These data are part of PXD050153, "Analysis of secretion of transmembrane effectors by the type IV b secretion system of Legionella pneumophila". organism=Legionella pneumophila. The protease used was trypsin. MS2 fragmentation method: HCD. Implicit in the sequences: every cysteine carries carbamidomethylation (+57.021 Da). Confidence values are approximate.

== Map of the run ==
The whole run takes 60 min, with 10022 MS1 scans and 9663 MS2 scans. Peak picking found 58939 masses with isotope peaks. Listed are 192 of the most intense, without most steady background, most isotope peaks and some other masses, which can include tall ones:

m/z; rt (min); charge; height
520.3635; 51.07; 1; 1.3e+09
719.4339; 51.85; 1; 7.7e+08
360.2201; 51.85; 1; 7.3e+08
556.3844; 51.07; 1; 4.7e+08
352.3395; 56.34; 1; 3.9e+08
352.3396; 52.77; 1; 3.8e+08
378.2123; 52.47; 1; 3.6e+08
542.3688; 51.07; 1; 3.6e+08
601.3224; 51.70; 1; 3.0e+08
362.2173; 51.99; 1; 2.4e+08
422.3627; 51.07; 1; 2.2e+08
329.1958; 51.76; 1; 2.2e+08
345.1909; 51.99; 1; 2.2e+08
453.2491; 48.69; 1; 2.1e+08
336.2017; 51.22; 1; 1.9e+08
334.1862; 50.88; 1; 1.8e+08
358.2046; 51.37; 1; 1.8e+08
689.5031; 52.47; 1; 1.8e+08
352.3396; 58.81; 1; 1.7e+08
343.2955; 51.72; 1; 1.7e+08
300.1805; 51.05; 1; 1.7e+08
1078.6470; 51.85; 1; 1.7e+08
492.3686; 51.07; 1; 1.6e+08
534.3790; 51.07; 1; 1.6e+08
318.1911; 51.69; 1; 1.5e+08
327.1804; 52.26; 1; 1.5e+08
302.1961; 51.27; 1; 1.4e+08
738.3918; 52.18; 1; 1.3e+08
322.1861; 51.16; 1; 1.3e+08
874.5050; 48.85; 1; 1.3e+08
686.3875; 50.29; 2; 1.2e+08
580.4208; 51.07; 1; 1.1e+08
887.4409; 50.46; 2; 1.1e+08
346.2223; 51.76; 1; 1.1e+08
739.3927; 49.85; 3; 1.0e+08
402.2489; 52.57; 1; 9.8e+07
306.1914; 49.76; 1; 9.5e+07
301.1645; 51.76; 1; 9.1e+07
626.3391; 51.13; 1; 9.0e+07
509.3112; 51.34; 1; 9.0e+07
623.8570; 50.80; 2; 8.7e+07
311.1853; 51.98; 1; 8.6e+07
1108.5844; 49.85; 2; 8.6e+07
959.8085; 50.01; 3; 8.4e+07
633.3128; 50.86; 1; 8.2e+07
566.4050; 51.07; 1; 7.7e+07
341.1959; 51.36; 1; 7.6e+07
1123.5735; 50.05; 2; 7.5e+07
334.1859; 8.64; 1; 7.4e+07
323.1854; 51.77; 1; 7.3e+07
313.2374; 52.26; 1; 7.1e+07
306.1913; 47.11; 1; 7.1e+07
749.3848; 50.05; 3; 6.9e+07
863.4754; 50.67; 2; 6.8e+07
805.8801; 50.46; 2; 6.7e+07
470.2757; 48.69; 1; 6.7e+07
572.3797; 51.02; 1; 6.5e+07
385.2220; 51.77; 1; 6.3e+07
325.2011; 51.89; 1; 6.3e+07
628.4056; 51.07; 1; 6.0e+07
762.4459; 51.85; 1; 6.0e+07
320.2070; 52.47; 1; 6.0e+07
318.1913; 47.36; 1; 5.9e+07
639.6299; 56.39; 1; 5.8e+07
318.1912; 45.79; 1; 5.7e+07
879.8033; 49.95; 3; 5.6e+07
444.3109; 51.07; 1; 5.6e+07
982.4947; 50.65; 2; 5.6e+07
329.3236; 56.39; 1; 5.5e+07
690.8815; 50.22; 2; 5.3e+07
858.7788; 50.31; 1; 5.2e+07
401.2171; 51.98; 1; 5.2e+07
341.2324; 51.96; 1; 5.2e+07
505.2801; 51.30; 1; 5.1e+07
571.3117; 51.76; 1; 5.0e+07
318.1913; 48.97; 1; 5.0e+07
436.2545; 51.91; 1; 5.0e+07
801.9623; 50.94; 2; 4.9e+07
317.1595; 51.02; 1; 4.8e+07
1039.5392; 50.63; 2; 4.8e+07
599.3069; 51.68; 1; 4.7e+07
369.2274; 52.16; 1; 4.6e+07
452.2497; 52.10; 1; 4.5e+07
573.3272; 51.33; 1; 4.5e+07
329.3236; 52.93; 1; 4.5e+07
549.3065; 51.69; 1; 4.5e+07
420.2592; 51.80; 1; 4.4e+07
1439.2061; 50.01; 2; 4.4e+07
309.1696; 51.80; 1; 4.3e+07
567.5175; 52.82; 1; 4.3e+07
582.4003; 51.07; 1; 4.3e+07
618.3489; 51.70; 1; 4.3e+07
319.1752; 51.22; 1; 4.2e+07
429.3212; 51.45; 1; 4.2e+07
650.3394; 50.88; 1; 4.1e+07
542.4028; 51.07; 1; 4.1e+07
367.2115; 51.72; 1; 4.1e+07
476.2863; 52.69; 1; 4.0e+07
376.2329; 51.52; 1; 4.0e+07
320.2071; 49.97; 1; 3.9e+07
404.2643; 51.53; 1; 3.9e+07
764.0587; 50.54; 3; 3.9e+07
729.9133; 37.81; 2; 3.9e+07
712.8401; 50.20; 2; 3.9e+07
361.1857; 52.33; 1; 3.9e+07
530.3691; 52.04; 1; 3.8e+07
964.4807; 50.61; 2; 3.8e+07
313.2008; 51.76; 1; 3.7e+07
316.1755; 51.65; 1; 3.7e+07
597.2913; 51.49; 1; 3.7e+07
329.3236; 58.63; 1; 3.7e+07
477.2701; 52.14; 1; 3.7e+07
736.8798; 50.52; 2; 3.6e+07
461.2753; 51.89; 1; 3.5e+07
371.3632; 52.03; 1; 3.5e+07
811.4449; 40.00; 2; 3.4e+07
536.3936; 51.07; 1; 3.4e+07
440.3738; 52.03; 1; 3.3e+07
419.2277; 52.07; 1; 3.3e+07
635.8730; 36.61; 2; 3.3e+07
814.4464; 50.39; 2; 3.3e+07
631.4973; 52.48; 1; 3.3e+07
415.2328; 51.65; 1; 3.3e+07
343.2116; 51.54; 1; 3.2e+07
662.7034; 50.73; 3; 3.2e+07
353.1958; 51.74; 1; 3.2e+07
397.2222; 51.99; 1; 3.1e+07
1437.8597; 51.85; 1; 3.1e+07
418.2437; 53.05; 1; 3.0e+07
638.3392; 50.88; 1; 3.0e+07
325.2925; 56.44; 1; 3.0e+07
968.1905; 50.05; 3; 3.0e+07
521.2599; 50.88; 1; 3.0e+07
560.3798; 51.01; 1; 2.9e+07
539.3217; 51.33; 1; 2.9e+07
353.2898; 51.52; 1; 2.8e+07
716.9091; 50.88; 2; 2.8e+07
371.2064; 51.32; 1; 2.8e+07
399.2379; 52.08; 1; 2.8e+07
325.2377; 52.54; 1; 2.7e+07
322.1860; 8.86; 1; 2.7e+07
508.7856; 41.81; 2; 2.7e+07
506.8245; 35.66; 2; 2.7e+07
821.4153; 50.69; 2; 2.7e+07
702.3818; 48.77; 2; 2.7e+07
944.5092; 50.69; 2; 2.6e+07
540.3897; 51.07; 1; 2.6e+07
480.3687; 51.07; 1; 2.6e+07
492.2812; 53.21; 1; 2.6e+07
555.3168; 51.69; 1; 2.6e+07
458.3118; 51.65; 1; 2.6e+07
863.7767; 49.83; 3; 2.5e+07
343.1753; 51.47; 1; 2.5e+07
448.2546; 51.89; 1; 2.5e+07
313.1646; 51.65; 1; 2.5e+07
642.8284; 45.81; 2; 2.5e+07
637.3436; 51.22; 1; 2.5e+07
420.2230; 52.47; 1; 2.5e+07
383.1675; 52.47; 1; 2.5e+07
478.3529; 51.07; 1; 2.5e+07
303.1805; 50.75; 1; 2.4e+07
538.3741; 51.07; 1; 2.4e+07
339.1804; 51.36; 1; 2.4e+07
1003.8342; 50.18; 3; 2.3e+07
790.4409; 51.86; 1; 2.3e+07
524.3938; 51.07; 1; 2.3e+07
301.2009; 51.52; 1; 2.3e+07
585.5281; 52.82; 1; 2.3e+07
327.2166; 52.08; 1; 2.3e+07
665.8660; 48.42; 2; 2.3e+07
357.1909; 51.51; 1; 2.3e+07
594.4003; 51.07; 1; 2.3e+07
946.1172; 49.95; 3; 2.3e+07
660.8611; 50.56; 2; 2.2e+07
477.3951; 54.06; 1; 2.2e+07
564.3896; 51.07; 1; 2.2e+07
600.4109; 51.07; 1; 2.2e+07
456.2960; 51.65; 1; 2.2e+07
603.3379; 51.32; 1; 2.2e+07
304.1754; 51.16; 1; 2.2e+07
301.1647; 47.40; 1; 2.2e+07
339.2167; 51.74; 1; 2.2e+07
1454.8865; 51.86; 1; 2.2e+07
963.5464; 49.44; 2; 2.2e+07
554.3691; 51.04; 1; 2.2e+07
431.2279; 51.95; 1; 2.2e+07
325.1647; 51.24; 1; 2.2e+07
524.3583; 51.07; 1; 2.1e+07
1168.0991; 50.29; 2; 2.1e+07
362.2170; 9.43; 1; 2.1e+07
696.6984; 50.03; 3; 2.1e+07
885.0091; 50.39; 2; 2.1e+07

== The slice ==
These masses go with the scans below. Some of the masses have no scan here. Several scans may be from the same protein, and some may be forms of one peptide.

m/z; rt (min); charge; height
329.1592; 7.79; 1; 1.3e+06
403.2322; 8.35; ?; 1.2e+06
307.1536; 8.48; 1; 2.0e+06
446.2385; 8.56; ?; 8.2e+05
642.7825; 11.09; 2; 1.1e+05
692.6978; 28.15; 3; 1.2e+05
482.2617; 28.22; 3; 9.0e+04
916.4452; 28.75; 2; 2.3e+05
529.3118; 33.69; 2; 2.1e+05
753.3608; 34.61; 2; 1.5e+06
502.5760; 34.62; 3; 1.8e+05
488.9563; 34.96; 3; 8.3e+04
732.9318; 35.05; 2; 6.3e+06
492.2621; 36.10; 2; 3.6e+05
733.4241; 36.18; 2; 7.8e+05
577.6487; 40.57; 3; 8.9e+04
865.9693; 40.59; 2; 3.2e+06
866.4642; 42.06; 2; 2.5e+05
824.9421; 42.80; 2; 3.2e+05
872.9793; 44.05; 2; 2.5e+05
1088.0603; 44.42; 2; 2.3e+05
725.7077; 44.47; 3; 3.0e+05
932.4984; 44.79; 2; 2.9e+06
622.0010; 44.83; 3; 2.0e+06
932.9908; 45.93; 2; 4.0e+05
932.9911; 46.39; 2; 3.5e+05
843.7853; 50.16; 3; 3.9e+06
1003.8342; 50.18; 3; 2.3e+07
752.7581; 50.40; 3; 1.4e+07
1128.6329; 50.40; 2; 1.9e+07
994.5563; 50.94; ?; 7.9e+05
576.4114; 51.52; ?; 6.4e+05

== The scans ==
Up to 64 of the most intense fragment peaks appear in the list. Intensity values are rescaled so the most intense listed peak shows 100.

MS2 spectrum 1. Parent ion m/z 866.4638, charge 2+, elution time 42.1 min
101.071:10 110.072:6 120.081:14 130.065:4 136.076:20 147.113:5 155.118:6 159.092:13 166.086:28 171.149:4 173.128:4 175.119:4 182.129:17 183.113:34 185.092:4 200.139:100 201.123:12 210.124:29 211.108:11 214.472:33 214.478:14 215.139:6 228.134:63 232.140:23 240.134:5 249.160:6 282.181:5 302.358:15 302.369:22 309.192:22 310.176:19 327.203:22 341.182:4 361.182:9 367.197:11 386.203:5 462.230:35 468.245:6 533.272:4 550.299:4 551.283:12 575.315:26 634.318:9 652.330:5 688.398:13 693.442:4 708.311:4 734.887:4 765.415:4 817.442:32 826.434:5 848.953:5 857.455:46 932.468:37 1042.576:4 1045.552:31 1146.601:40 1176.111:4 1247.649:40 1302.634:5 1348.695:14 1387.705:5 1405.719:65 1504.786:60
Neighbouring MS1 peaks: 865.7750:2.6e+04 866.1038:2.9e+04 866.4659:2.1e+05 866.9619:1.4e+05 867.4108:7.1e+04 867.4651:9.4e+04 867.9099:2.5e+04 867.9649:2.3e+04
Peptide candidates:
- QVVGTTTLDQ(deam)IITEGR - 99%
Protein: Protein HflK (hflK, Q5ZY88)
Annotated peaks: a1 (101.071), y1 (175.119), a2 (200.139), b2-H2O (210.124), b2-NH3 (211.108), TL internal (215.139), b2 (228.134), y2 (232.140), b3-H2O (309.192), b3-NH3 (310.176), b3 (327.203), y3 (361.182), b4-NH3 (367.197), y4 (462.230), b5-NH3 (468.245), y5 (575.315), y6 (688.398), y7 (817.442), precursor-H2O^2+ (857.455), y8 (932.468), y9 (1045.552), y10 (1146.601), y11 (1247.649), y12 (1348.695), y13-H2O (1387.705), y13 (1405.719), y14 (1504.786)

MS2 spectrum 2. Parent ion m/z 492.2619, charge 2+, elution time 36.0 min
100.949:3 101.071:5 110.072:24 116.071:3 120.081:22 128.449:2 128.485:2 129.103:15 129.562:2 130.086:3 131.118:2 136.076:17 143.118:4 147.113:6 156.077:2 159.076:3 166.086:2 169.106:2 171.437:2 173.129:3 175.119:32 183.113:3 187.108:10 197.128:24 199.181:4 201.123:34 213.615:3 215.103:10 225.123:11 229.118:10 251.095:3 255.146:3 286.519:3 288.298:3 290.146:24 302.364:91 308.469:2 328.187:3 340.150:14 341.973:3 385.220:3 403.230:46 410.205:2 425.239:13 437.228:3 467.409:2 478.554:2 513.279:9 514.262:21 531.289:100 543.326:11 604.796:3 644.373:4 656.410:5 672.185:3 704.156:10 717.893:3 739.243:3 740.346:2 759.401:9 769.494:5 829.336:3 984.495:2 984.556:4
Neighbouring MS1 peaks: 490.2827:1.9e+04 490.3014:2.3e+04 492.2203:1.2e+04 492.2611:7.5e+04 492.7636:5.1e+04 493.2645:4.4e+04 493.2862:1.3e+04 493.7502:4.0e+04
Peptide candidates:
- (pyro)-QIDIQLDR - 99%
Protein: LemA family protein (JBJ86_13905, A0A128R0K6)
Annotated peaks: Imm-Q (101.071), y1 (175.119), a2 (197.128), ID-CO internal (201.123), b2 (225.123), ID internal (229.118), y2 (290.146), b3 (340.150), y3-H2O (385.220), y3 (403.230), y4-H2O (513.279), y4-NH3 (514.262), y4 (531.289), y5 (644.373), y6 (759.401)

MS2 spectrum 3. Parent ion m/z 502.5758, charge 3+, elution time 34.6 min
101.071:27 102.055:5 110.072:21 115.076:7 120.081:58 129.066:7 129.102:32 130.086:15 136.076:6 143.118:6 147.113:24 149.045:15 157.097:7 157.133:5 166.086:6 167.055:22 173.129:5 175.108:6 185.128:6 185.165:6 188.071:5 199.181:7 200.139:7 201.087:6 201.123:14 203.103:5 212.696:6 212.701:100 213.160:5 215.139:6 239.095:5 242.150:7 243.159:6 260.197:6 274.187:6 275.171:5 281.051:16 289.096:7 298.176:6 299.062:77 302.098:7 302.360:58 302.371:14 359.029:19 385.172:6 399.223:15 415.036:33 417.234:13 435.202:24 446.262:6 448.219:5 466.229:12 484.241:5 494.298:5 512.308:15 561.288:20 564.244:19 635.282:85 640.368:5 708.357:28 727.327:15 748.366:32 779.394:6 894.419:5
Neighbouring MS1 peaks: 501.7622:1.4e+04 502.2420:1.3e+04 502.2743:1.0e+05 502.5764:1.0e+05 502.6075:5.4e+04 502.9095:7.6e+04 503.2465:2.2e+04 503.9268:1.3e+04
Peptide candidates:
- APESVQDAFDDAIK - 99%
Protein: Protein HflK (hflK, Q5ZY88)
Annotated peaks: Imm-Q (101.071), Imm-E (102.055), Imm-F (120.081), y1-H2O (129.102), y1-NH3 (130.086), y1 (147.113), y2 (260.197), b4 (385.172), y4 (446.262), b5-H2O (466.229), b5 (484.241), y5 (561.288), y6 (708.357), b7 (727.327), y7 (779.394), y8 (894.419)
Likely co-fragmented peptide: TTLTLQVIAECQK (3+), giving b2 (203.103), y2 (275.171), b4 (417.234), y3 (435.202), y4 (564.244), y5 (635.282), y6 (748.366)

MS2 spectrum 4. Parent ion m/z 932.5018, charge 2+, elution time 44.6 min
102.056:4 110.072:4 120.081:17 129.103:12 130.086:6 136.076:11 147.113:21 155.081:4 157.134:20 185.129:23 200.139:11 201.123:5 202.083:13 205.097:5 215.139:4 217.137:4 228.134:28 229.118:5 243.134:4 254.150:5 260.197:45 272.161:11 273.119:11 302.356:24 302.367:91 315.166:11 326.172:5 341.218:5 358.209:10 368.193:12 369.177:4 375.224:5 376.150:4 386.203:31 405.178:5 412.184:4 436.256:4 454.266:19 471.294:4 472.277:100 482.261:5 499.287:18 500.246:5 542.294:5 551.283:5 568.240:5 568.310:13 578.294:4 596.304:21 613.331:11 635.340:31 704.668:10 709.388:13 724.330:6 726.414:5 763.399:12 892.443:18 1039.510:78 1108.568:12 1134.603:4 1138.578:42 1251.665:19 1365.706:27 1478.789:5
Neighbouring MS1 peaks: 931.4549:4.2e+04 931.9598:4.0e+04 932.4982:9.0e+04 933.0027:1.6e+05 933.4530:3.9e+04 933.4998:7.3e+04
Peptide candidates:
- IASNLNLVFEQYPDLK - 99%
Protein: LemA family protein (JBJ86_13905, A0A128R0K6)
Annotated peaks: Imm-E (102.056), Imm-F (120.081), y1-H2O (129.103), y1-NH3 (130.086), Imm-Y (136.076), y1 (147.113), a2 (157.134), b2 (185.129), NL-CO internal (200.139), DL-CO internal (201.123), SN internal (202.083), NL internal (228.134), DL internal (229.118), b3-H2O (254.150), y2 (260.197), b3 (272.161), ASN internal (273.119), SNL internal (315.166), PDL internal (326.172), LNL internal (341.218), a4 (358.209), b4-H2O (368.193), b4-NH3 (369.177), y3 (375.224), YPD internal (376.150), b4 (386.203), FEQ internal (405.178), y4-H2O (454.266), a5 (471.294), y4 (472.277), b5-NH3 (482.261), b5 (499.287), FEQY internal (568.240), b6-NH3 (596.304), b6 (613.331), y5 (635.340), b7-NH3 (709.388), b7 (726.414), y6 (763.399), y7 (892.443), y8 (1039.510), y9 (1138.578), y10 (1251.665), y11 (1365.706), y12 (1478.789)

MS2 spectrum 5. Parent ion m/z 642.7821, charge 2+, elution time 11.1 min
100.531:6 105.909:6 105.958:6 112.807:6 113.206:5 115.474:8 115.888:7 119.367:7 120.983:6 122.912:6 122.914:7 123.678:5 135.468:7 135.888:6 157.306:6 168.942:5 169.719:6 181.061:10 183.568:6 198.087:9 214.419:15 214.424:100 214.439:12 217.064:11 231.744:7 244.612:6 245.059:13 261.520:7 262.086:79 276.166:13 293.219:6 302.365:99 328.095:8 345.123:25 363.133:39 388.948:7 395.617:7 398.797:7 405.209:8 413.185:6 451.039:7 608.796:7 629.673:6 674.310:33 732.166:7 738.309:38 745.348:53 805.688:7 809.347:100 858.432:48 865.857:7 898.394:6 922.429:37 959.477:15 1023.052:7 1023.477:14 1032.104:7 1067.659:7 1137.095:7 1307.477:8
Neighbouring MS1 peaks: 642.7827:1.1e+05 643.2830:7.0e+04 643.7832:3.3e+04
Peptide candidates:
- M(ox)NTIAAM(ox)DETR - 99%
Protein: Helix-turn-helix domain-containing protein (JBJ86_03145, A0AAN5SZX5)
Annotated peaks: b2-CH4SO (198.087), b2-NH3 (245.059), b2 (262.086), y2 (276.166), b3-H2O (345.123), b3 (363.133), y3 (405.209), y6-CH4SO (674.310), y6 (738.309), y7-CH4SO (745.348), y7 (809.347), y8-CH4SO (858.432), y8 (922.429), y9-CH4SO (959.477), y9 (1023.477)

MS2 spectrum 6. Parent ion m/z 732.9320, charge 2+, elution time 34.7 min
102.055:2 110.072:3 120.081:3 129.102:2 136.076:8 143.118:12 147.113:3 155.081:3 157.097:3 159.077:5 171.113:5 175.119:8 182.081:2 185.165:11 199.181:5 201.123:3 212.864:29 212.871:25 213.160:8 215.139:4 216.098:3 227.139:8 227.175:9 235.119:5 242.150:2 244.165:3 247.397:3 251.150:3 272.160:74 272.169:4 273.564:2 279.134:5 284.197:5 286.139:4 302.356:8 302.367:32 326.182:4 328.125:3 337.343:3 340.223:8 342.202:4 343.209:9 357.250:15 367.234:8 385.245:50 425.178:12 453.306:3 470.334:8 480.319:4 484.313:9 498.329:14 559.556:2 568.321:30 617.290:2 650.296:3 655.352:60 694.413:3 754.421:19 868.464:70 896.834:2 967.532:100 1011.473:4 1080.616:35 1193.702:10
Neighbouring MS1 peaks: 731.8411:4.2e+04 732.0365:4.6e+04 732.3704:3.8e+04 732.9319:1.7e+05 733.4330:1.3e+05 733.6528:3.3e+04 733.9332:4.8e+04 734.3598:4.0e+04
Peptide candidates:
- TGILIVNVSPQPAR - 99%
Protein: Protein HflK (hflK, Q5ZY88)
Annotated peaks: GI-CO internal (143.118), b2 (159.077), GI internal (171.113), y1 (175.119), IV-CO internal (185.165), IL-CO internal (199.181), IV internal (213.160), IL internal (227.175), a3 (244.165), b3 (272.160), GIL internal (284.197), y3-NH3 (326.182), y3 (343.209), a4 (357.250), b4-H2O (367.234), b4 (385.245), a5 (470.334), b5-H2O (480.319), b5 (498.329), y5 (568.321), y6 (655.352), b7-NH3 (694.413), y7 (754.421), y8 (868.464), y9 (967.532), y10 (1080.616), y11 (1193.702)

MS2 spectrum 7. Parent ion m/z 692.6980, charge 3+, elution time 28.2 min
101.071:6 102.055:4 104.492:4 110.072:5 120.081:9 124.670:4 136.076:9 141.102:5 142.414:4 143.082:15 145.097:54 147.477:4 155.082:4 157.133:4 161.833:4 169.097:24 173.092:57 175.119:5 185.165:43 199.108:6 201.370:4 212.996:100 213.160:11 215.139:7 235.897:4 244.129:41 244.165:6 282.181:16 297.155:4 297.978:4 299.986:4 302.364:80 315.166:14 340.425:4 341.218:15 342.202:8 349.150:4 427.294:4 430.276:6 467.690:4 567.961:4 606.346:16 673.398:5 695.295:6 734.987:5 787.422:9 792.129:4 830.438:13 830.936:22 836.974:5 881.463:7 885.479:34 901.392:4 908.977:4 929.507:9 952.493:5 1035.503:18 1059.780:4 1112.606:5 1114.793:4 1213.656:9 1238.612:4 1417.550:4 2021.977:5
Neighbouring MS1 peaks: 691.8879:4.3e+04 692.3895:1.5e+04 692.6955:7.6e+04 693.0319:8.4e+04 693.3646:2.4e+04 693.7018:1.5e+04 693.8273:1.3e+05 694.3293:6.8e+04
Peptide candidates:
- TAAATSGGFVTNLPDKDGVVR - 99%
Protein: Adenylate/guanylate cyclase domain-containing protein (JBJ86_13180, A0AAN5PLJ1)
Annotated peaks: Imm-F (120.081), a2 (145.097), b2-H2O (155.082), b2 (173.092), y1 (175.119), b3 (244.129), b4-H2O (297.155), b4 (315.166), SGGF internal (349.150), y4 (430.276), y6 (673.398), y15^2+ (787.422), y16^2+ (830.936), y17^2+ (881.463), y8 (885.479), y19^2+ (952.493), y10 (1112.606), y11 (1213.656)

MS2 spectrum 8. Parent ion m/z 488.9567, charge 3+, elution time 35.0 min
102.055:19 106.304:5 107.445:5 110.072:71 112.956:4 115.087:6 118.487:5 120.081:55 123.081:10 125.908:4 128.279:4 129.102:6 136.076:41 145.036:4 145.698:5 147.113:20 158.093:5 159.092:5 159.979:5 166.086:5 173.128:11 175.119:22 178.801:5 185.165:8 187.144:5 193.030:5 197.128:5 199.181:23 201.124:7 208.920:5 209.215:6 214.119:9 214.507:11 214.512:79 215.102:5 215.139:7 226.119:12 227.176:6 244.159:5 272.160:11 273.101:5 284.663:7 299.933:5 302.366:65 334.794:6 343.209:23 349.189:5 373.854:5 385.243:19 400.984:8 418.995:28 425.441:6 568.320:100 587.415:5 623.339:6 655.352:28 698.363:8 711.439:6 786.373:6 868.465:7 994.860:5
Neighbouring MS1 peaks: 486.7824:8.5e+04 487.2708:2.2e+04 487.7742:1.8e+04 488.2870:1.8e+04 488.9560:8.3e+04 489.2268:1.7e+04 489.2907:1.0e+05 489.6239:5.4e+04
Same neutral mass as scan 6, in a different charge state and at about the same time. Recurring here: that scan's b3, b4, y1, y3, y5, y6 and y8.
Peptide candidates:
- TGILIVNVSPQPAR - 98%
Protein: Protein HflK (hflK, Q5ZY88)
Annotated peaks: y1-NH3 (158.093), y1 (175.119), b3 (272.160), y5^2+ (284.663), y3 (343.209), b4 (385.243), y5 (568.320), y6 (655.352), b7 (711.439), y8 (868.465)

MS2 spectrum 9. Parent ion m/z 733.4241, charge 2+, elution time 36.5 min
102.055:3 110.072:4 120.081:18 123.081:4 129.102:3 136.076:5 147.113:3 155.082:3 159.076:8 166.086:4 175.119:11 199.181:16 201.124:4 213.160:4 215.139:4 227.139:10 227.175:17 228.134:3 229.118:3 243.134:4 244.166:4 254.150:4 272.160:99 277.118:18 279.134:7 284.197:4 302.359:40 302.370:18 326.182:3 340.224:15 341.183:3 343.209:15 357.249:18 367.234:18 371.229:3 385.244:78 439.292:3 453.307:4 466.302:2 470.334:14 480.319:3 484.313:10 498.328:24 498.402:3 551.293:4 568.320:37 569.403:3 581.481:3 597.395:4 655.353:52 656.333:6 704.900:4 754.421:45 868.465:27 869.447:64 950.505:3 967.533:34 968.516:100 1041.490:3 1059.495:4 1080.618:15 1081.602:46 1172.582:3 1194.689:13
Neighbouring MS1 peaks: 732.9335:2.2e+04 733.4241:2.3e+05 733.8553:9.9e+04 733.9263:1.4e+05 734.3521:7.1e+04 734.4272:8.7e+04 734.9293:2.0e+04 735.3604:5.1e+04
Compared with scan 6, this peptide measures about 0.98 Da heavier. Shared peaks include that scan's b3, b4, b5, y1, y3, y5, y6 and y7. Moved by the same mass: that scan's y8 to 869.447, y9 to 968.516, y10 to 1081.602, y11 to 1194.689.
Peptide candidates:
- TGILIVN(deam)VSPQPAR - 99%
Protein: Protein HflK (hflK, Q5ZY88)
Annotated peaks: b2 (159.076), y1 (175.119), IL-CO internal (199.181), IV internal (213.160), IL internal (227.175), a3 (244.166), b3-H2O (254.150), b3 (272.160), GIL internal (284.197), y3-NH3 (326.182), y3 (343.209), a4 (357.249), b4-H2O (367.234), b4 (385.244), a5 (470.334), b5-H2O (480.319), b5 (498.328), y5-NH3 (551.293), y5 (568.320), a6 (569.403), b6 (597.395), y6 (655.353), y7 (754.421), y8 (869.447), y9-H2O (950.505), y9 (968.516), y10 (1081.602), y11 (1194.689)

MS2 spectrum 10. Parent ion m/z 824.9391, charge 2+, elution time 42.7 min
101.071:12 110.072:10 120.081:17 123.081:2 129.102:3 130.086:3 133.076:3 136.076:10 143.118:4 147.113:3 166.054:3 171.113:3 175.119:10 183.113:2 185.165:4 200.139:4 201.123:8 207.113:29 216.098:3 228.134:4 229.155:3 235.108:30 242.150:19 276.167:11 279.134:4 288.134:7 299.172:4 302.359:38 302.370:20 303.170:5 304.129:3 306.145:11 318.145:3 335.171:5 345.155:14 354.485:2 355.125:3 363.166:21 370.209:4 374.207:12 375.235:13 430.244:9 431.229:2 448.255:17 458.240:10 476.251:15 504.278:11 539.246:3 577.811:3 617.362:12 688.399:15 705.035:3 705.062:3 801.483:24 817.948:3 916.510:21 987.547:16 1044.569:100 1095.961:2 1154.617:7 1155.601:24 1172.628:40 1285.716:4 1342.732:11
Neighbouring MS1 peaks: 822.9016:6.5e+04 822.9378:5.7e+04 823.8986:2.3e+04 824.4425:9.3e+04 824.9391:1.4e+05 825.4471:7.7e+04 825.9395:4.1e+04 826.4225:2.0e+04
Peptide candidates:
- SFAGLQGADLALEVTR selected as M+1 - 99%
Protein: Carbamoyl phosphate synthase small chain (carA, Q5ZTY5)
Annotated peaks: Imm-Q (101.071), Imm-F (120.081), GL-CO internal (143.118), GL internal (171.113), y1 (175.119), VT-H2O internal (183.113), VT internal (201.123), a2 (207.113), b2 (235.108), LQ internal (242.150), y2 (276.167), b3-H2O (288.134), GLQ internal (299.172), b3 (306.145), a4 (335.171), b4-H2O (345.155), b4 (363.166), AGLQ internal (370.209), y3 (375.235), a5 (448.255), b5-H2O (458.240), b5 (476.251), y4 (504.278), y11-H2O^2+ (577.811), y5 (617.362), y6 (688.399), y7 (801.483), y8 (916.510), y9 (987.547), y10 (1044.569), y11-H2O (1154.617), y11-NH3 (1155.601), y11 (1172.628), y12 (1285.716), y13 (1342.732)

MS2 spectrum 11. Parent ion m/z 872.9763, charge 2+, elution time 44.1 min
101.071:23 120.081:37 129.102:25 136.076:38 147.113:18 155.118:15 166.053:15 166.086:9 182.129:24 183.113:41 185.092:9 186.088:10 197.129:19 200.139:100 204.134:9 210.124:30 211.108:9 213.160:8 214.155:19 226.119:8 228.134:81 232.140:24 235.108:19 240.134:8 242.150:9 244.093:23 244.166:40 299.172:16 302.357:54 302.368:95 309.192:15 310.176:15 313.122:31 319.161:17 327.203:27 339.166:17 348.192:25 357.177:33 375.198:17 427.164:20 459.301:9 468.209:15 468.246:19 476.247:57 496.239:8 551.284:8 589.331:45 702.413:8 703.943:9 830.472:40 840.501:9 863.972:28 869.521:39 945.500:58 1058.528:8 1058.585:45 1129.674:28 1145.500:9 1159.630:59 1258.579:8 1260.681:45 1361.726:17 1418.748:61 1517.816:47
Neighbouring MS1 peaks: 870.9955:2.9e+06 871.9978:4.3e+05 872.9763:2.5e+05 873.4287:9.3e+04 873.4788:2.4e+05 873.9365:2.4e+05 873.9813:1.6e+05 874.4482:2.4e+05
Relative to scan 1, the neutral mass is about 13.03 Da heavier. The peaks in common include that scan's b2, b3 and y2. Shifted by that mass: that scan's y7 to 830.472, y8 to 945.500, y9 to 1058.585, y10 to 1159.630, y11 to 1260.681.
Peptide candidates:
- QVVGTTTLDQIITE(me)GR - 90%
Protein: Protein HflK (hflK, Q5ZY88)
Annotated peaks: a1 (101.071), a2 (200.139), b2-H2O (210.124), b2-NH3 (211.108), QI-CO internal (214.155), b2 (228.134), y2 (232.140), QI internal (242.150), DQ internal (244.093), b3-H2O (309.192), b3-NH3 (310.176), b3 (327.203), LDQ internal (357.177), y3 (375.198), b5-NH3 (468.246), y4 (476.247), y5 (589.331), y6 (702.413), y7 (830.472), precursor-H2O^2+ (863.972), y8 (945.500), y9 (1058.585), y10 (1159.630), y11 (1260.681), y12 (1361.726), y13 (1418.748), y14 (1517.816)

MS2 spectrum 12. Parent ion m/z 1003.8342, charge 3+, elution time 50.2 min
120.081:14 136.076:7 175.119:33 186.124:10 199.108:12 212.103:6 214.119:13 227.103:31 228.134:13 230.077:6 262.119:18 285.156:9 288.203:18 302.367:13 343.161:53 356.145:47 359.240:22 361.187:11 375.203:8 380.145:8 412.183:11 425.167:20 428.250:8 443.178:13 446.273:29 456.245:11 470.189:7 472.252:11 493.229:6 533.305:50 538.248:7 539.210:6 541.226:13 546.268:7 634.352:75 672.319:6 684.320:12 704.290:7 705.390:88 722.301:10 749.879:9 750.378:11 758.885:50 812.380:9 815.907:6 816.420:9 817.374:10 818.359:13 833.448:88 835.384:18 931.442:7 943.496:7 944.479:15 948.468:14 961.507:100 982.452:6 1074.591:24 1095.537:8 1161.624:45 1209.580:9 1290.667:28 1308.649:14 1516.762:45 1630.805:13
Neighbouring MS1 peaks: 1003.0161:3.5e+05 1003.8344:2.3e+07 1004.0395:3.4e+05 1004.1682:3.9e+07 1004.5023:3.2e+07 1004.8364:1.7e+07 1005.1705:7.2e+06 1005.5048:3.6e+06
Peptide candidates:
- INDLSEYLFNVANPEESLQQATSSALR - 99%
Protein: Protein HflK (hflK, Q5ZY88)
Annotated peaks: Imm-F (120.081), Imm-Y (136.076), y1 (175.119), NV-CO internal (186.124), PE-CO internal (199.108), NP internal (212.103), NV internal (214.119), PE internal (227.103), b2 (228.134), ND internal (230.077), FN internal (262.119), NVA internal (285.156), y2 (288.203), b3 (343.161), PEE internal (356.145), y3 (359.240), FNV internal (361.187), LFN internal (375.203), SEY internal (380.145), ANPE internal (412.183), a4 (428.250), PEES internal (443.178), y4 (446.273), b4 (456.245), NPEE internal (470.189), y9-H2O^2+ (472.252), LSEY internal (493.229), y5 (533.305), y6 (634.352), b6 (672.319), PEESLQ internal (684.320), y7 (705.390), y14-H2O^2+ (749.879), y14-NH3^2+ (750.378), y14^2+ (758.885), y15^2+ (815.907), y8-NH3 (816.420), b7-H2O (817.374), b7-NH3 (818.359), y8 (833.448), b7 (835.384), b8-NH3 (931.442), y9-H2O (943.496), y9-NH3 (944.479), b8 (948.468), y9 (961.507), y10 (1074.591), b9 (1095.537), y11 (1161.624), b10 (1209.580), y12 (1290.667), b11 (1308.649), y14 (1516.762), y15 (1630.805)

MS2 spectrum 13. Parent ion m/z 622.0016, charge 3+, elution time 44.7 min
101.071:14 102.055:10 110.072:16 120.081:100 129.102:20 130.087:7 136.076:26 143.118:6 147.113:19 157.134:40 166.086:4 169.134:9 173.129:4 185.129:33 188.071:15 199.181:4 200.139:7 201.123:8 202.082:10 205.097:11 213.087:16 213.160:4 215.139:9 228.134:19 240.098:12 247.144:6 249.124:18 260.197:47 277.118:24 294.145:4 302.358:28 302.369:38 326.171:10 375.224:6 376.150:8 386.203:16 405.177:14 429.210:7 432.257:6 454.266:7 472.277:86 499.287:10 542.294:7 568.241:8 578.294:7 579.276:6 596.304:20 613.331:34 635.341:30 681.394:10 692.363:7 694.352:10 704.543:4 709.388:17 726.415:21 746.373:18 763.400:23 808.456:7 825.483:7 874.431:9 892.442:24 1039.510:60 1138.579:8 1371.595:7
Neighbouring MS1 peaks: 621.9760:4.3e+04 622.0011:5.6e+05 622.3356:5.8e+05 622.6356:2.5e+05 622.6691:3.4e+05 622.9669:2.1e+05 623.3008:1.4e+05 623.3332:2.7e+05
Same neutral mass as scan 4, at another charge and at about the same time. The peaks in common include scan 4's y2, y3, y4, y5, y6, y7, y8 and y9.
Peptide candidates:
- IASNLNLVFEQYPDLK - 99%
Protein: LemA family protein (JBJ86_13905, A0A128R0K6)
Annotated peaks: Imm-Q (101.071), Imm-E (102.055), Imm-F (120.081), y1-H2O (129.102), y1-NH3 (130.087), Imm-Y (136.076), y1 (147.113), a2 (157.134), b2 (185.129), NL-CO internal (200.139), SN internal (202.082), PD internal (213.087), LV internal (213.160), NL internal (228.134), VF internal (247.144), FE-CO internal (249.124), y2 (260.197), FE internal (277.118), PDL internal (326.171), y3 (375.224), YPD internal (376.150), b4 (386.203), FEQ internal (405.177), SNLN internal (429.210), y4-H2O (454.266), y4 (472.277), b5 (499.287), FEQY internal (568.241), b6-NH3 (596.304), b6 (613.331), y5 (635.341), b7-NH3 (709.388), b7 (726.415), y6-NH3 (746.373), y6 (763.400), b8-NH3 (808.456), b8 (825.483), y7-H2O (874.431), y7 (892.442), y8 (1039.510), y9 (1138.579)

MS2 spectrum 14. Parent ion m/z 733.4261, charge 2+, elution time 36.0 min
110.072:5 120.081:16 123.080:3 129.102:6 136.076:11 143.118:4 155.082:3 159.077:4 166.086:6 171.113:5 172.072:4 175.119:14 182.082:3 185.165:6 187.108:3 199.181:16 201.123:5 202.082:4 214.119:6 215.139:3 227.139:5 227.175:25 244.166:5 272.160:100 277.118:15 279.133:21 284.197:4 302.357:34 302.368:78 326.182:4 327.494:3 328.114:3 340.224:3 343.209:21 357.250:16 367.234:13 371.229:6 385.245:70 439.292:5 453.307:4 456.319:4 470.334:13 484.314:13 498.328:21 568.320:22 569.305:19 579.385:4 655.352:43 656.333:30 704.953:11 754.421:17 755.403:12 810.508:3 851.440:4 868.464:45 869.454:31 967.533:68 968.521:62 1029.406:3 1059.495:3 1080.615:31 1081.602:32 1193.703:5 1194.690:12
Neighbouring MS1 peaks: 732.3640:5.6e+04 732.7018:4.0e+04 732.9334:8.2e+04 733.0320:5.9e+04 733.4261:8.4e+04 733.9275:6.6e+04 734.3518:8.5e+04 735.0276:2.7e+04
Peptide candidates:
- TGILIVNVSPQPAR selected as M+1 - 90%
Protein: Protein HflK (hflK, Q5ZY88)
Annotated peaks: GI-CO internal (143.118), b2 (159.077), GI internal (171.113), y1 (175.119), VS internal (187.108), IL-CO internal (199.181), VN internal (214.119), IL internal (227.175), a3 (244.166), b3 (272.160), GIL internal (284.197), y3-NH3 (326.182), y3 (343.209), a4 (357.250), b4-H2O (367.234), b4 (385.245), a5 (470.334), b5 (498.328), y5 (568.320), b6-H2O (579.385), y6 (655.352), y7 (754.421), b8 (810.508), y8-NH3 (851.440), y8 (868.464), y9 (967.533), y10 (1080.615), y11 (1193.703)

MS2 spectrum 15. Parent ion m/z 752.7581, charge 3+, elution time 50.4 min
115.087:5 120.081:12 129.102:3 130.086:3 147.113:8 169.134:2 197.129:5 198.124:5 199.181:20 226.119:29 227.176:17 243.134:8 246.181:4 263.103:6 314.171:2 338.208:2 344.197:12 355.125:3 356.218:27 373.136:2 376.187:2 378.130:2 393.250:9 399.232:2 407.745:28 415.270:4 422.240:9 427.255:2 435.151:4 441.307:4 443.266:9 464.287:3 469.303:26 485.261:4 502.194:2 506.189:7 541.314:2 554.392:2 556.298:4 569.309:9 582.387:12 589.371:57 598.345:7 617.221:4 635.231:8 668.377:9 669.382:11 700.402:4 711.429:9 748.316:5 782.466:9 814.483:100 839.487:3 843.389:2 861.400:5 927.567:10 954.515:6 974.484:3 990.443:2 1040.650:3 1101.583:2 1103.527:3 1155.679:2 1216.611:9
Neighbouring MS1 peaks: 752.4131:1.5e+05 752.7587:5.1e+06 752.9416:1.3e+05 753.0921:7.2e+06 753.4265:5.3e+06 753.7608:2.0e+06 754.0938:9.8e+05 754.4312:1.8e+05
Peptide candidates:
- IIELIEAGDFDLLPQPVFVK - 99%
Protein: Helix-turn-helix domain-containing protein (JBJ86_03145, A0AAN5SZX5)
Annotated peaks: Imm-F (120.081), y1-H2O (129.102), y1-NH3 (130.086), y1 (147.113), y3^2+ (197.129), PQ-CO internal (198.124), a2 (199.181), PQ internal (226.119), b2 (227.176), IE internal (243.134), y2 (246.181), DF internal (263.103), IEA internal (314.171), b3-H2O (338.208), PVF internal (344.197), b3 (356.218), EAGD internal (373.136), FDL internal (376.187), DFD internal (378.130), y3 (393.250), y7-NH3^2+ (399.232), y7^2+ (407.745), PQPV internal (422.240), LIEA internal (427.255), GDFD internal (435.151), a4 (441.307), PVFV internal (443.266), y8^2+ (464.287), b4 (469.303), ELIE internal (485.261), a5 (554.392), PQPVF internal (569.309), b5 (582.387), y5 (589.371), PQPVFV internal (668.377), y6-NH3 (700.402), b6 (711.429), b7 (782.466), y7 (814.483), b8 (839.487), y8 (927.567), b9 (954.515), y9 (1040.650), b10 (1101.583), y10 (1155.679), b11 (1216.611)

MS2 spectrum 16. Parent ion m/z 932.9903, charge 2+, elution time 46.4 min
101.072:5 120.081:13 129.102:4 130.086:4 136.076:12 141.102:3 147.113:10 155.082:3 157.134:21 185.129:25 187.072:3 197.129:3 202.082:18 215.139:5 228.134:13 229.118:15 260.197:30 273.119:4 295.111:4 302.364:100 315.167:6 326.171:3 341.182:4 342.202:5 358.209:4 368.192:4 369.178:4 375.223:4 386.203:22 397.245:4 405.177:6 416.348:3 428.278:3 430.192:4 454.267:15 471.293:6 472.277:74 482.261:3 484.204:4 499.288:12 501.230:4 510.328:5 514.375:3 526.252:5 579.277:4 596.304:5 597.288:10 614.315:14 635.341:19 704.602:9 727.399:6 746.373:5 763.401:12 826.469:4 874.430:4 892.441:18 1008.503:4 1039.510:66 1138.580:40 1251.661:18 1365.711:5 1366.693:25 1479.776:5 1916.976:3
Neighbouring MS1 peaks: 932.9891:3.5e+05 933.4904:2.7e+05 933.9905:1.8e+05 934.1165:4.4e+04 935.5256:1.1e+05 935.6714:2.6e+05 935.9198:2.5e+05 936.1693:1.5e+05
Relative to scan 4, this peptide measures about 0.98 Da heavier. Recurring here: scan 4's y3, y4, y5, y6, y7, y8, y9 and y10. Shifted by that mass: scan 4's b6 to 614.315, b7 to 727.399, y11 to 1366.693, y12 to 1479.776.
Peptide candidates:
- IASNLN(deam)LVFEQYPDLK - 99%
Protein: LemA family protein (JBJ86_13905, A0A128R0K6)
Annotated peaks: Imm-Q (101.072), Imm-F (120.081), y1-H2O (129.102), y1-NH3 (130.086), Imm-Y (136.076), y1 (147.113), a2 (157.134), b2 (185.129), SN internal (202.082), NL internal (228.134), LN(deam) internal (229.118), y2 (260.197), ASN internal (273.119), SNL internal (315.167), PDL internal (326.171), LN(deam)L internal (342.202), a4 (358.209), b4-H2O (368.192), b4-NH3 (369.178), y3 (375.223), b4 (386.203), FEQ internal (405.177), SNLN(deam) internal (430.192), y4-H2O (454.267), a5 (471.293), y4 (472.277), b5-NH3 (482.261), b5 (499.288), b6-H2O (596.304), b6-NH3 (597.288), b6 (614.315), y5 (635.341), b7 (727.399), y6-NH3 (746.373), y6 (763.401), b8 (826.469), y7-H2O (874.430), y7 (892.441), y8 (1039.510), y9 (1138.580), y10 (1251.661), y11 (1366.693), y12 (1479.776)

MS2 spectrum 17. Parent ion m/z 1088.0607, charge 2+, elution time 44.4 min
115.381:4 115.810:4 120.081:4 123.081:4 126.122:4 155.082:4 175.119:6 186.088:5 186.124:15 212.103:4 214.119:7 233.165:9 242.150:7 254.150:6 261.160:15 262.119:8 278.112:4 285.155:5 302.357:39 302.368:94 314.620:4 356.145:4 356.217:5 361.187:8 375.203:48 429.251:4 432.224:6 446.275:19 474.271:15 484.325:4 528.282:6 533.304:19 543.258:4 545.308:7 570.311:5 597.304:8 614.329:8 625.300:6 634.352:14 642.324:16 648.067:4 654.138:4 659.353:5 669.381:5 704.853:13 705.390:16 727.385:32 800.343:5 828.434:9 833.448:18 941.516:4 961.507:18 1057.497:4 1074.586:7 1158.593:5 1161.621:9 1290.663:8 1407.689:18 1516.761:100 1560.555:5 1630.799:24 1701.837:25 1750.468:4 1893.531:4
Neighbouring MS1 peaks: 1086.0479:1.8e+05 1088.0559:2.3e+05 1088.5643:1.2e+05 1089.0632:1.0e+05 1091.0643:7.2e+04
Relative to scan 12, the neutral mass is about 834.37 Da lighter. Recurring here: that scan's y7, y8, y9, y10, y11, y12, y14 and y15. Shifted by that mass: that scan's b9 to 261.160 (b2 here), b10 to 375.203 (b3 here), b11 to 474.271 (b4 here).
Peptide candidates:
- LFNVANPEESLQQATSSALR - 99%
Protein: Protein HflK (hflK, Q5ZY88)
Annotated peaks: Imm-F (120.081), y1 (175.119), AN internal (186.088), NV-CO internal (186.124), NP internal (212.103), NV internal (214.119), a2 (233.165), LQ internal (242.150), b2 (261.160), FN internal (262.119), NVA internal (285.155), PEE internal (356.145), FNV internal (361.187), b3 (375.203), FNVA internal (432.224), y4 (446.275), b4 (474.271), b5-NH3 (528.282), y5 (533.304), b5 (545.308), y6 (634.352), b6-NH3 (642.324), b6 (659.353), y7 (705.390), y8 (833.448), y9 (961.507), y10 (1074.586), y11 (1161.621), y12 (1290.663), y14 (1516.761), y15 (1630.799), y16 (1701.837)

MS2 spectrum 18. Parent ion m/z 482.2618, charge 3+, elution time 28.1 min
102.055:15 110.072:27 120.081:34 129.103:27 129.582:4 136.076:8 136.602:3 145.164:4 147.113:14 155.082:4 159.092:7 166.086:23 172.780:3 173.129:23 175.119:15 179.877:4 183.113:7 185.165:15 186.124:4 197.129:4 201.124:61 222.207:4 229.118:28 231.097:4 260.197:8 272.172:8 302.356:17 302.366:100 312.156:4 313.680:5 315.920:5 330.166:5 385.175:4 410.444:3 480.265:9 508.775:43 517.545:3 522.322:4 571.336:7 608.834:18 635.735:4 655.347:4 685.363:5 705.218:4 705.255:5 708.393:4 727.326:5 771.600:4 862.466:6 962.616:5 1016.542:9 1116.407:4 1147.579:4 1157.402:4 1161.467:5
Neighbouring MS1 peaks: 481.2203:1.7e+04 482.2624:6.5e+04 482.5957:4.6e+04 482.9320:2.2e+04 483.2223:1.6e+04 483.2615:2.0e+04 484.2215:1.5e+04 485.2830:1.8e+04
Peptide candidates:
- VETVGPGPHWIPR - 99%
Protein: Protein HflK (hflK, Q5ZY88)
Annotated peaks: Imm-E (102.055), Imm-H (110.072), Imm-W (159.092), y1 (175.119), a2 (201.124), b2 (229.118), y2 (272.172), b3-H2O (312.156), b3 (330.166), y8^2+ (480.265), y9^2+ (508.775), y4 (571.336), y11^2+ (608.834), y5 (708.393), y7 (862.466), y9 (1016.542)

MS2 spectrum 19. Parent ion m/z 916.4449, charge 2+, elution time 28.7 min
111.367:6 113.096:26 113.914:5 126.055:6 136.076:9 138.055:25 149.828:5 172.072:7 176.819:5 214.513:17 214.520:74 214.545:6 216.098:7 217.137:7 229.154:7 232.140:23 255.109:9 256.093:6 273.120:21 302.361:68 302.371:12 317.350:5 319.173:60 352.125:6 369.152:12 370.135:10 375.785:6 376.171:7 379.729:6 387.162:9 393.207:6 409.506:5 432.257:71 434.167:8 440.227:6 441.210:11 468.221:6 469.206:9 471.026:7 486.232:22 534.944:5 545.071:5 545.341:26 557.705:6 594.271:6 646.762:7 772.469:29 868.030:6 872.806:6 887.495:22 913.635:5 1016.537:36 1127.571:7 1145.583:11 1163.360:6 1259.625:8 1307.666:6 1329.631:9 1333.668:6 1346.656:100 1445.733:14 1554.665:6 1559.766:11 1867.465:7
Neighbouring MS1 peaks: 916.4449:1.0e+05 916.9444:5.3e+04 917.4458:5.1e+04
Peptide candidates:
- NGTNVSNEEDNLILSGR - 99%
Protein: Protein HflK (hflK, Q5ZY88)
Annotated peaks: b2 (172.072), TN internal (216.098), y2 (232.140), b3-H2O (255.109), b3-NH3 (256.093), b3 (273.120), y3 (319.173), b4-H2O (369.152), b4-NH3 (370.135), b4 (387.162), y4 (432.257), b5-H2O (468.221), b5-NH3 (469.206), b5 (486.232), y5 (545.341), y7 (772.469), y8 (887.495), y9 (1016.537), y10-H2O (1127.571), y10 (1145.583), y11 (1259.625), y12-NH3 (1329.631), y12 (1346.656), y13 (1445.733), y14 (1559.766)

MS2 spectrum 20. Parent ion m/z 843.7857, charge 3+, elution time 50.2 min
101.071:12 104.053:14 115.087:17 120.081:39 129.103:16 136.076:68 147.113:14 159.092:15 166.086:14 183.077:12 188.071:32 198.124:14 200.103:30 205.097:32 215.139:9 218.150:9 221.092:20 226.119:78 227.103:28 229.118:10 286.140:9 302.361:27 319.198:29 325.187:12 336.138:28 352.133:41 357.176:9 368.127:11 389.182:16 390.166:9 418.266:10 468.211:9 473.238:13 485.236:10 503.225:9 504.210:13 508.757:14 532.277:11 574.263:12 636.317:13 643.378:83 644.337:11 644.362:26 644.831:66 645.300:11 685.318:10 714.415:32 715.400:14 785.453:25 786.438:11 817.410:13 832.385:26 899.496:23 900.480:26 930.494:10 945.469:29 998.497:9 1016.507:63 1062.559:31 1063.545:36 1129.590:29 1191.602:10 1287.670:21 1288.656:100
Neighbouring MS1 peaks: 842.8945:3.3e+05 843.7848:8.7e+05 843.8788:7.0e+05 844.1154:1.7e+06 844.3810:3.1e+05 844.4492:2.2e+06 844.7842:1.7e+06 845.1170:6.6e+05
Peptide candidates:
- AQGEVAEFLALLPQYNAAPQVTAK - 99%
Protein: Protein HflK (hflK, Q5ZY88)
Annotated peaks: Imm-Q (101.071), Imm-F (120.081), y1-H2O (129.103), Imm-Y (136.076), y1 (147.113), b2-NH3 (183.077), PQ-CO internal (198.124), b2 (200.103), y2 (218.150), PQ internal (226.119), EV internal (229.118), GEV internal (286.140), y3 (319.198), PQV internal (325.187), GEVA internal (357.176), PQY internal (389.182), y4 (418.266), b5-NH3 (468.211), b5 (485.236), PQYN internal (503.225), PQYNA internal (574.263), y6 (643.378), y12^2+ (644.337), PQYNAA internal (645.300), b7 (685.318), y7 (714.415), y8 (785.453), b8 (832.385), y9 (899.496), b9 (945.469), b10-H2O (998.497), b10 (1016.507), y10 (1062.559), b11 (1129.590), y12 (1287.670)

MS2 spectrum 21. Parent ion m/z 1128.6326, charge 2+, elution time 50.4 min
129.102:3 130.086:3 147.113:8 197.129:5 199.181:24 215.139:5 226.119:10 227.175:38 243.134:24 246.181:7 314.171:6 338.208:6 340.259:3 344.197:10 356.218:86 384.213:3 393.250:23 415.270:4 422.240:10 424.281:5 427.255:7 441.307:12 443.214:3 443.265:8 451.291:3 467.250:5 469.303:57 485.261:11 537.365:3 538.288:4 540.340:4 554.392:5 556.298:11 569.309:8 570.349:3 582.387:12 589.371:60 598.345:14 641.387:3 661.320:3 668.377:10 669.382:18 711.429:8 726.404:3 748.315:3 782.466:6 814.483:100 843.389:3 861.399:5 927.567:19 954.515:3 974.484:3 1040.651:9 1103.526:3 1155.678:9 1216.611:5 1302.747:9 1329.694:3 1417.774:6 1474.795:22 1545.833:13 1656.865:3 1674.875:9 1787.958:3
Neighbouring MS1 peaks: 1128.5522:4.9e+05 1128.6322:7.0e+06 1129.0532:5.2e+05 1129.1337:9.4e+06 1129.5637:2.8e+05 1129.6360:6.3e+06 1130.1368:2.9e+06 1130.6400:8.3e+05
The same neutral mass as scan 15, at another charge and at about the same time. Recurring here: that scan's y1, y2, y3, y5, y7, y8, y9 and y10.
Peptide candidates:
- IIELIEAGDFDLLPQPVFVK - 99%
Protein: Helix-turn-helix domain-containing protein (JBJ86_03145, A0AAN5SZX5)
Annotated peaks: y1-H2O (129.102), y1-NH3 (130.086), y1 (147.113), PV internal (197.129), a2 (199.181), IE-CO internal (215.139), PQ internal (226.119), b2 (227.175), IE internal (243.134), y2 (246.181), IEA internal (314.171), b3-H2O (338.208), PVF internal (344.197), b3 (356.218), y3 (393.250), PQPV internal (422.240), LIEA internal (427.255), a4 (441.307), PVFV internal (443.265), b4-H2O (451.291), b4 (469.303), ELIE internal (485.261), a5 (554.392), PQPVF internal (569.309), b5 (582.387), y5 (589.371), PQPVFV internal (668.377), b6 (711.429), b7 (782.466), y7 (814.483), y8 (927.567), b9 (954.515), y9 (1040.651), y10 (1155.678), b11 (1216.611), y11 (1302.747), b12 (1329.694), y12 (1417.774), y13 (1474.795), y14 (1545.833), y15-H2O (1656.865), y15 (1674.875), y16 (1787.958)

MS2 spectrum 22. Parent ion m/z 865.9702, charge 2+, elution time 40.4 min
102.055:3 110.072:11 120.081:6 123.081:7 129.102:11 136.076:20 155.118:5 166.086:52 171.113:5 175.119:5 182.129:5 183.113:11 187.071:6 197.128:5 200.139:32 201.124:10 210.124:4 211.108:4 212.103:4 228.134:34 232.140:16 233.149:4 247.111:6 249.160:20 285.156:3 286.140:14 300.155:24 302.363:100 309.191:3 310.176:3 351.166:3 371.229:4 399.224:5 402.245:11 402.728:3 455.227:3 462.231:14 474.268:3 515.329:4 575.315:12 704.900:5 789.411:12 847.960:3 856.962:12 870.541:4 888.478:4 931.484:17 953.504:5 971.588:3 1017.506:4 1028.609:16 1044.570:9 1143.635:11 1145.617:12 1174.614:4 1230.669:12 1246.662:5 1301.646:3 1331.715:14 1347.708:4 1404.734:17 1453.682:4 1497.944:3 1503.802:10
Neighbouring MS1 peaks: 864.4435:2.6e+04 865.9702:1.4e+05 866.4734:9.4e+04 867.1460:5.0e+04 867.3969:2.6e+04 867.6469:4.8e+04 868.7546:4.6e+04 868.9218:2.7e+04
Relative to scan 1, this peptide measures about 0.99 Da lighter. The peaks in common include that scan's b2, y1, y2, y4 and y5. Shifted by that mass: that scan's y8 to 931.484, y9 to 1044.570, y10 to 1145.617, y11 to 1246.662, y12 to 1347.708.
Peptide candidates:
- QVVGTTTLDQIITEGR - 99%
Protein: Protein HflK (hflK, Q5ZY88)
Annotated peaks: Imm-E (102.055), y1 (175.119), a2 (200.139), b2-H2O (210.124), b2-NH3 (211.108), b2 (228.134), y2 (232.140), b3-H2O (309.191), b3-NH3 (310.176), y4 (462.231), y5 (575.315), precursor-H2O^2+ (856.962), y8 (931.484), y9 (1044.570), y10 (1145.617), y11 (1246.662), y12 (1347.708), y13 (1404.734), y14 (1503.802)
Likely co-fragmented peptide: YISFDDTVTVDDIAR (2+), giving y4 (474.268), y7 (789.411), y8 (888.478), y13 (1453.682)

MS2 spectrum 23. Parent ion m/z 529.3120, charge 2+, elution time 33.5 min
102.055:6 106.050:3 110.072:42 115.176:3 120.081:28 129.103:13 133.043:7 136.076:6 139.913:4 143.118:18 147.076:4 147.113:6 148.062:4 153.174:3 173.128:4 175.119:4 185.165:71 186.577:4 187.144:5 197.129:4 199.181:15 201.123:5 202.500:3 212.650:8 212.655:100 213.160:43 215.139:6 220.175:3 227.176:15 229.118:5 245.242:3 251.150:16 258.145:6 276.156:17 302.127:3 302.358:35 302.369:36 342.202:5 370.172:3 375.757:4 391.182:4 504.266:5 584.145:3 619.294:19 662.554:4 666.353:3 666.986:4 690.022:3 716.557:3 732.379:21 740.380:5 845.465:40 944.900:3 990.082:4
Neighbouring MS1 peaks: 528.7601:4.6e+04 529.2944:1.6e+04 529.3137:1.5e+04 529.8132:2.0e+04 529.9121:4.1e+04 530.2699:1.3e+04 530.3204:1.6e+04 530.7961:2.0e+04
Peptide candidates:
- VIIIDIDEK - 99%
Protein: Adenylate/guanylate cyclase domain-containing protein (JBJ86_13180, A0AAN5PLJ1)
Annotated peaks: Imm-E (102.055), y1-H2O (129.103), y1 (147.113), a2 (185.165), b2 (213.160), y2-H2O (258.145), y2 (276.156), IID internal (342.202), y3 (391.182), y4 (504.266), y5 (619.294), y6 (732.379), y7 (845.465)

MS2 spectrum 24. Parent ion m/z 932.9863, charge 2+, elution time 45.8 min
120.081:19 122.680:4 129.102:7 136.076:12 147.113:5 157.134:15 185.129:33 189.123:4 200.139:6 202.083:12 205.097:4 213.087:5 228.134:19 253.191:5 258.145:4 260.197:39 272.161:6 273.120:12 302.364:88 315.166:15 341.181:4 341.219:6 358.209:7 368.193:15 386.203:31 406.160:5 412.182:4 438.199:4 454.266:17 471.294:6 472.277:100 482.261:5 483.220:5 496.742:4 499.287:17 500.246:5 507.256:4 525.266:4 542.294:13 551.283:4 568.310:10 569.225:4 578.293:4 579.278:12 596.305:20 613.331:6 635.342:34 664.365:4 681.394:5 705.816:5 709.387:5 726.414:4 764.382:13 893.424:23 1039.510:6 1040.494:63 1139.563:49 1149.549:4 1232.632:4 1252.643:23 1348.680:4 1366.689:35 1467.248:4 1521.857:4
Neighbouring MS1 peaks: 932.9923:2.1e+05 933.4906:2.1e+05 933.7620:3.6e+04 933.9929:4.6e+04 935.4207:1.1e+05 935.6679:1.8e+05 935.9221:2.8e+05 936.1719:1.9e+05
Same precursor as scan 16. A modification may sit on another residue here, which would move the fragments between the two sites. The peaks in common include that scan's b2, b4, b5, y1, y2, y4, y5 and y11.
Peptide candidates:
- IASNLNLVFEQ(deam)YPDLK - 99%
Protein: LemA family protein (JBJ86_13905, A0A128R0K6)
Annotated peaks: Imm-F (120.081), y1-H2O (129.102), Imm-Y (136.076), y1 (147.113), a2 (157.134), b2 (185.129), NL-CO internal (200.139), SN internal (202.083), PD internal (213.087), NL internal (228.134), y2 (260.197), b3 (272.161), ASN internal (273.120), SNL internal (315.166), LNL internal (341.219), a4 (358.209), b4-H2O (368.193), b4 (386.203), FEQ(deam) internal (406.160), y4-H2O (454.266), a5 (471.294), y4 (472.277), b5-NH3 (482.261), b5 (499.287), FEQ(deam)Y internal (569.225), b6-NH3 (596.305), b6 (613.331), y5 (635.342), b7-NH3 (709.387), b7 (726.414), y6 (764.382), y7 (893.424), y8 (1040.494), y9 (1139.563), y10 (1252.643), y11-H2O (1348.680), y11 (1366.689)

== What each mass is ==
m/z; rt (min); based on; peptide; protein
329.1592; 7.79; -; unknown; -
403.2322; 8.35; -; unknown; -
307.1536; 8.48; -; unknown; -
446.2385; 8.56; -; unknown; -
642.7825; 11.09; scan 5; M(ox)NTIAAM(ox)DETR; Helix-turn-helix domain-containing protein (A0AAN5SZX5)
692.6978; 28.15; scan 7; TAAATSGGFVTNLPDKDGVVR; Adenylate/guanylate cyclase domain-containing protein (A0AAN5PLJ1)
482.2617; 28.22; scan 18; VETVGPGPHWIPR; hflK
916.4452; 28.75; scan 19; NGTNVSNEEDNLILSGR; hflK
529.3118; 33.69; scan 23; VIIIDIDEK; Adenylate/guanylate cyclase domain-containing protein (A0AAN5PLJ1)
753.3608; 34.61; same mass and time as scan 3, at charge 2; APESVQDAFDDAIK; hflK
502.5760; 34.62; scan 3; APESVQDAFDDAIK; hflK
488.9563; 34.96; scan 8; TGILIVNVSPQPAR; hflK
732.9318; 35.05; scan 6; TGILIVNVSPQPAR; hflK
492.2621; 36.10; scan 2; (pyro)-QIDIQLDR; LemA family protein (A0A128R0K6)
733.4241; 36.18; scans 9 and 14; TGILIVN(deam)VSPQPAR; hflK
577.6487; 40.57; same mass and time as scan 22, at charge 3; QVVGTTTLDQIITEGR; hflK
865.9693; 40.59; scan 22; QVVGTTTLDQIITEGR; hflK
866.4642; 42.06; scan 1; QVVGTTTLDQ(deam)IITEGR; hflK
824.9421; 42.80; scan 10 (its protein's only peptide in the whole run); SFAGLQGADLALEVTR selected as M+1; carA (rests on one peptide)
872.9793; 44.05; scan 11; QVVGTTTLDQIITE(me)GR; hflK
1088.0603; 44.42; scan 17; LFNVANPEESLQQATSSALR; hflK
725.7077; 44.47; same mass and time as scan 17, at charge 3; LFNVANPEESLQQATSSALR; hflK
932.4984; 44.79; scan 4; IASNLNLVFEQYPDLK; LemA family protein (A0A128R0K6)
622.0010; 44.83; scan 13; IASNLNLVFEQYPDLK; LemA family protein (A0A128R0K6)
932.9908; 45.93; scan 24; IASNLNLVFEQ(deam)YPDLK; LemA family protein (A0A128R0K6)
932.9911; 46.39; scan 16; IASNLN(deam)LVFEQYPDLK; LemA family protein (A0A128R0K6)
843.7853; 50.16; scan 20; AQGEVAEFLALLPQYNAAPQVTAK; hflK
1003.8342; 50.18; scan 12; INDLSEYLFNVANPEESLQQATSSALR; hflK
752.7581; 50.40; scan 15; IIELIEAGDFDLLPQPVFVK; Helix-turn-helix domain-containing protein (A0AAN5SZX5)
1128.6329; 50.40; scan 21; IIELIEAGDFDLLPQPVFVK; Helix-turn-helix domain-containing protein (A0AAN5SZX5)
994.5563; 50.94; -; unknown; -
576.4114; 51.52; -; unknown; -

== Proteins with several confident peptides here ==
- Scans 1, 3, 6, 8, 9, 11, 12, 14, 17, 18, 19, 20 and 22: 8 peptides of Protein HflK (hflK, Q5ZY88). These scans cover residues 92-104, 144-186, 206-233, 278-301 and 352-368 of its 380 residues.
- Scans 2, 4, 13, 16 and 24: 2 peptides of LemA family protein (JBJ86_13905, A0A128R0K6). These scans cover residues 39-46 and 101-116 of its 193 residues.
- Scans 5, 15 and 21: 2 peptides of Helix-turn-helix domain-containing protein (JBJ86_03145, A0AAN5SZX5). These scans cover residues 1-11 and 46-65 of its 189 residues.
- Scans 7 and 23: 2 peptides of Adenylate/guanylate cyclase domain-containing protein (JBJ86_13180, A0AAN5PLJ1). These scans cover residues 90-98 and 239-259 of its 768 residues.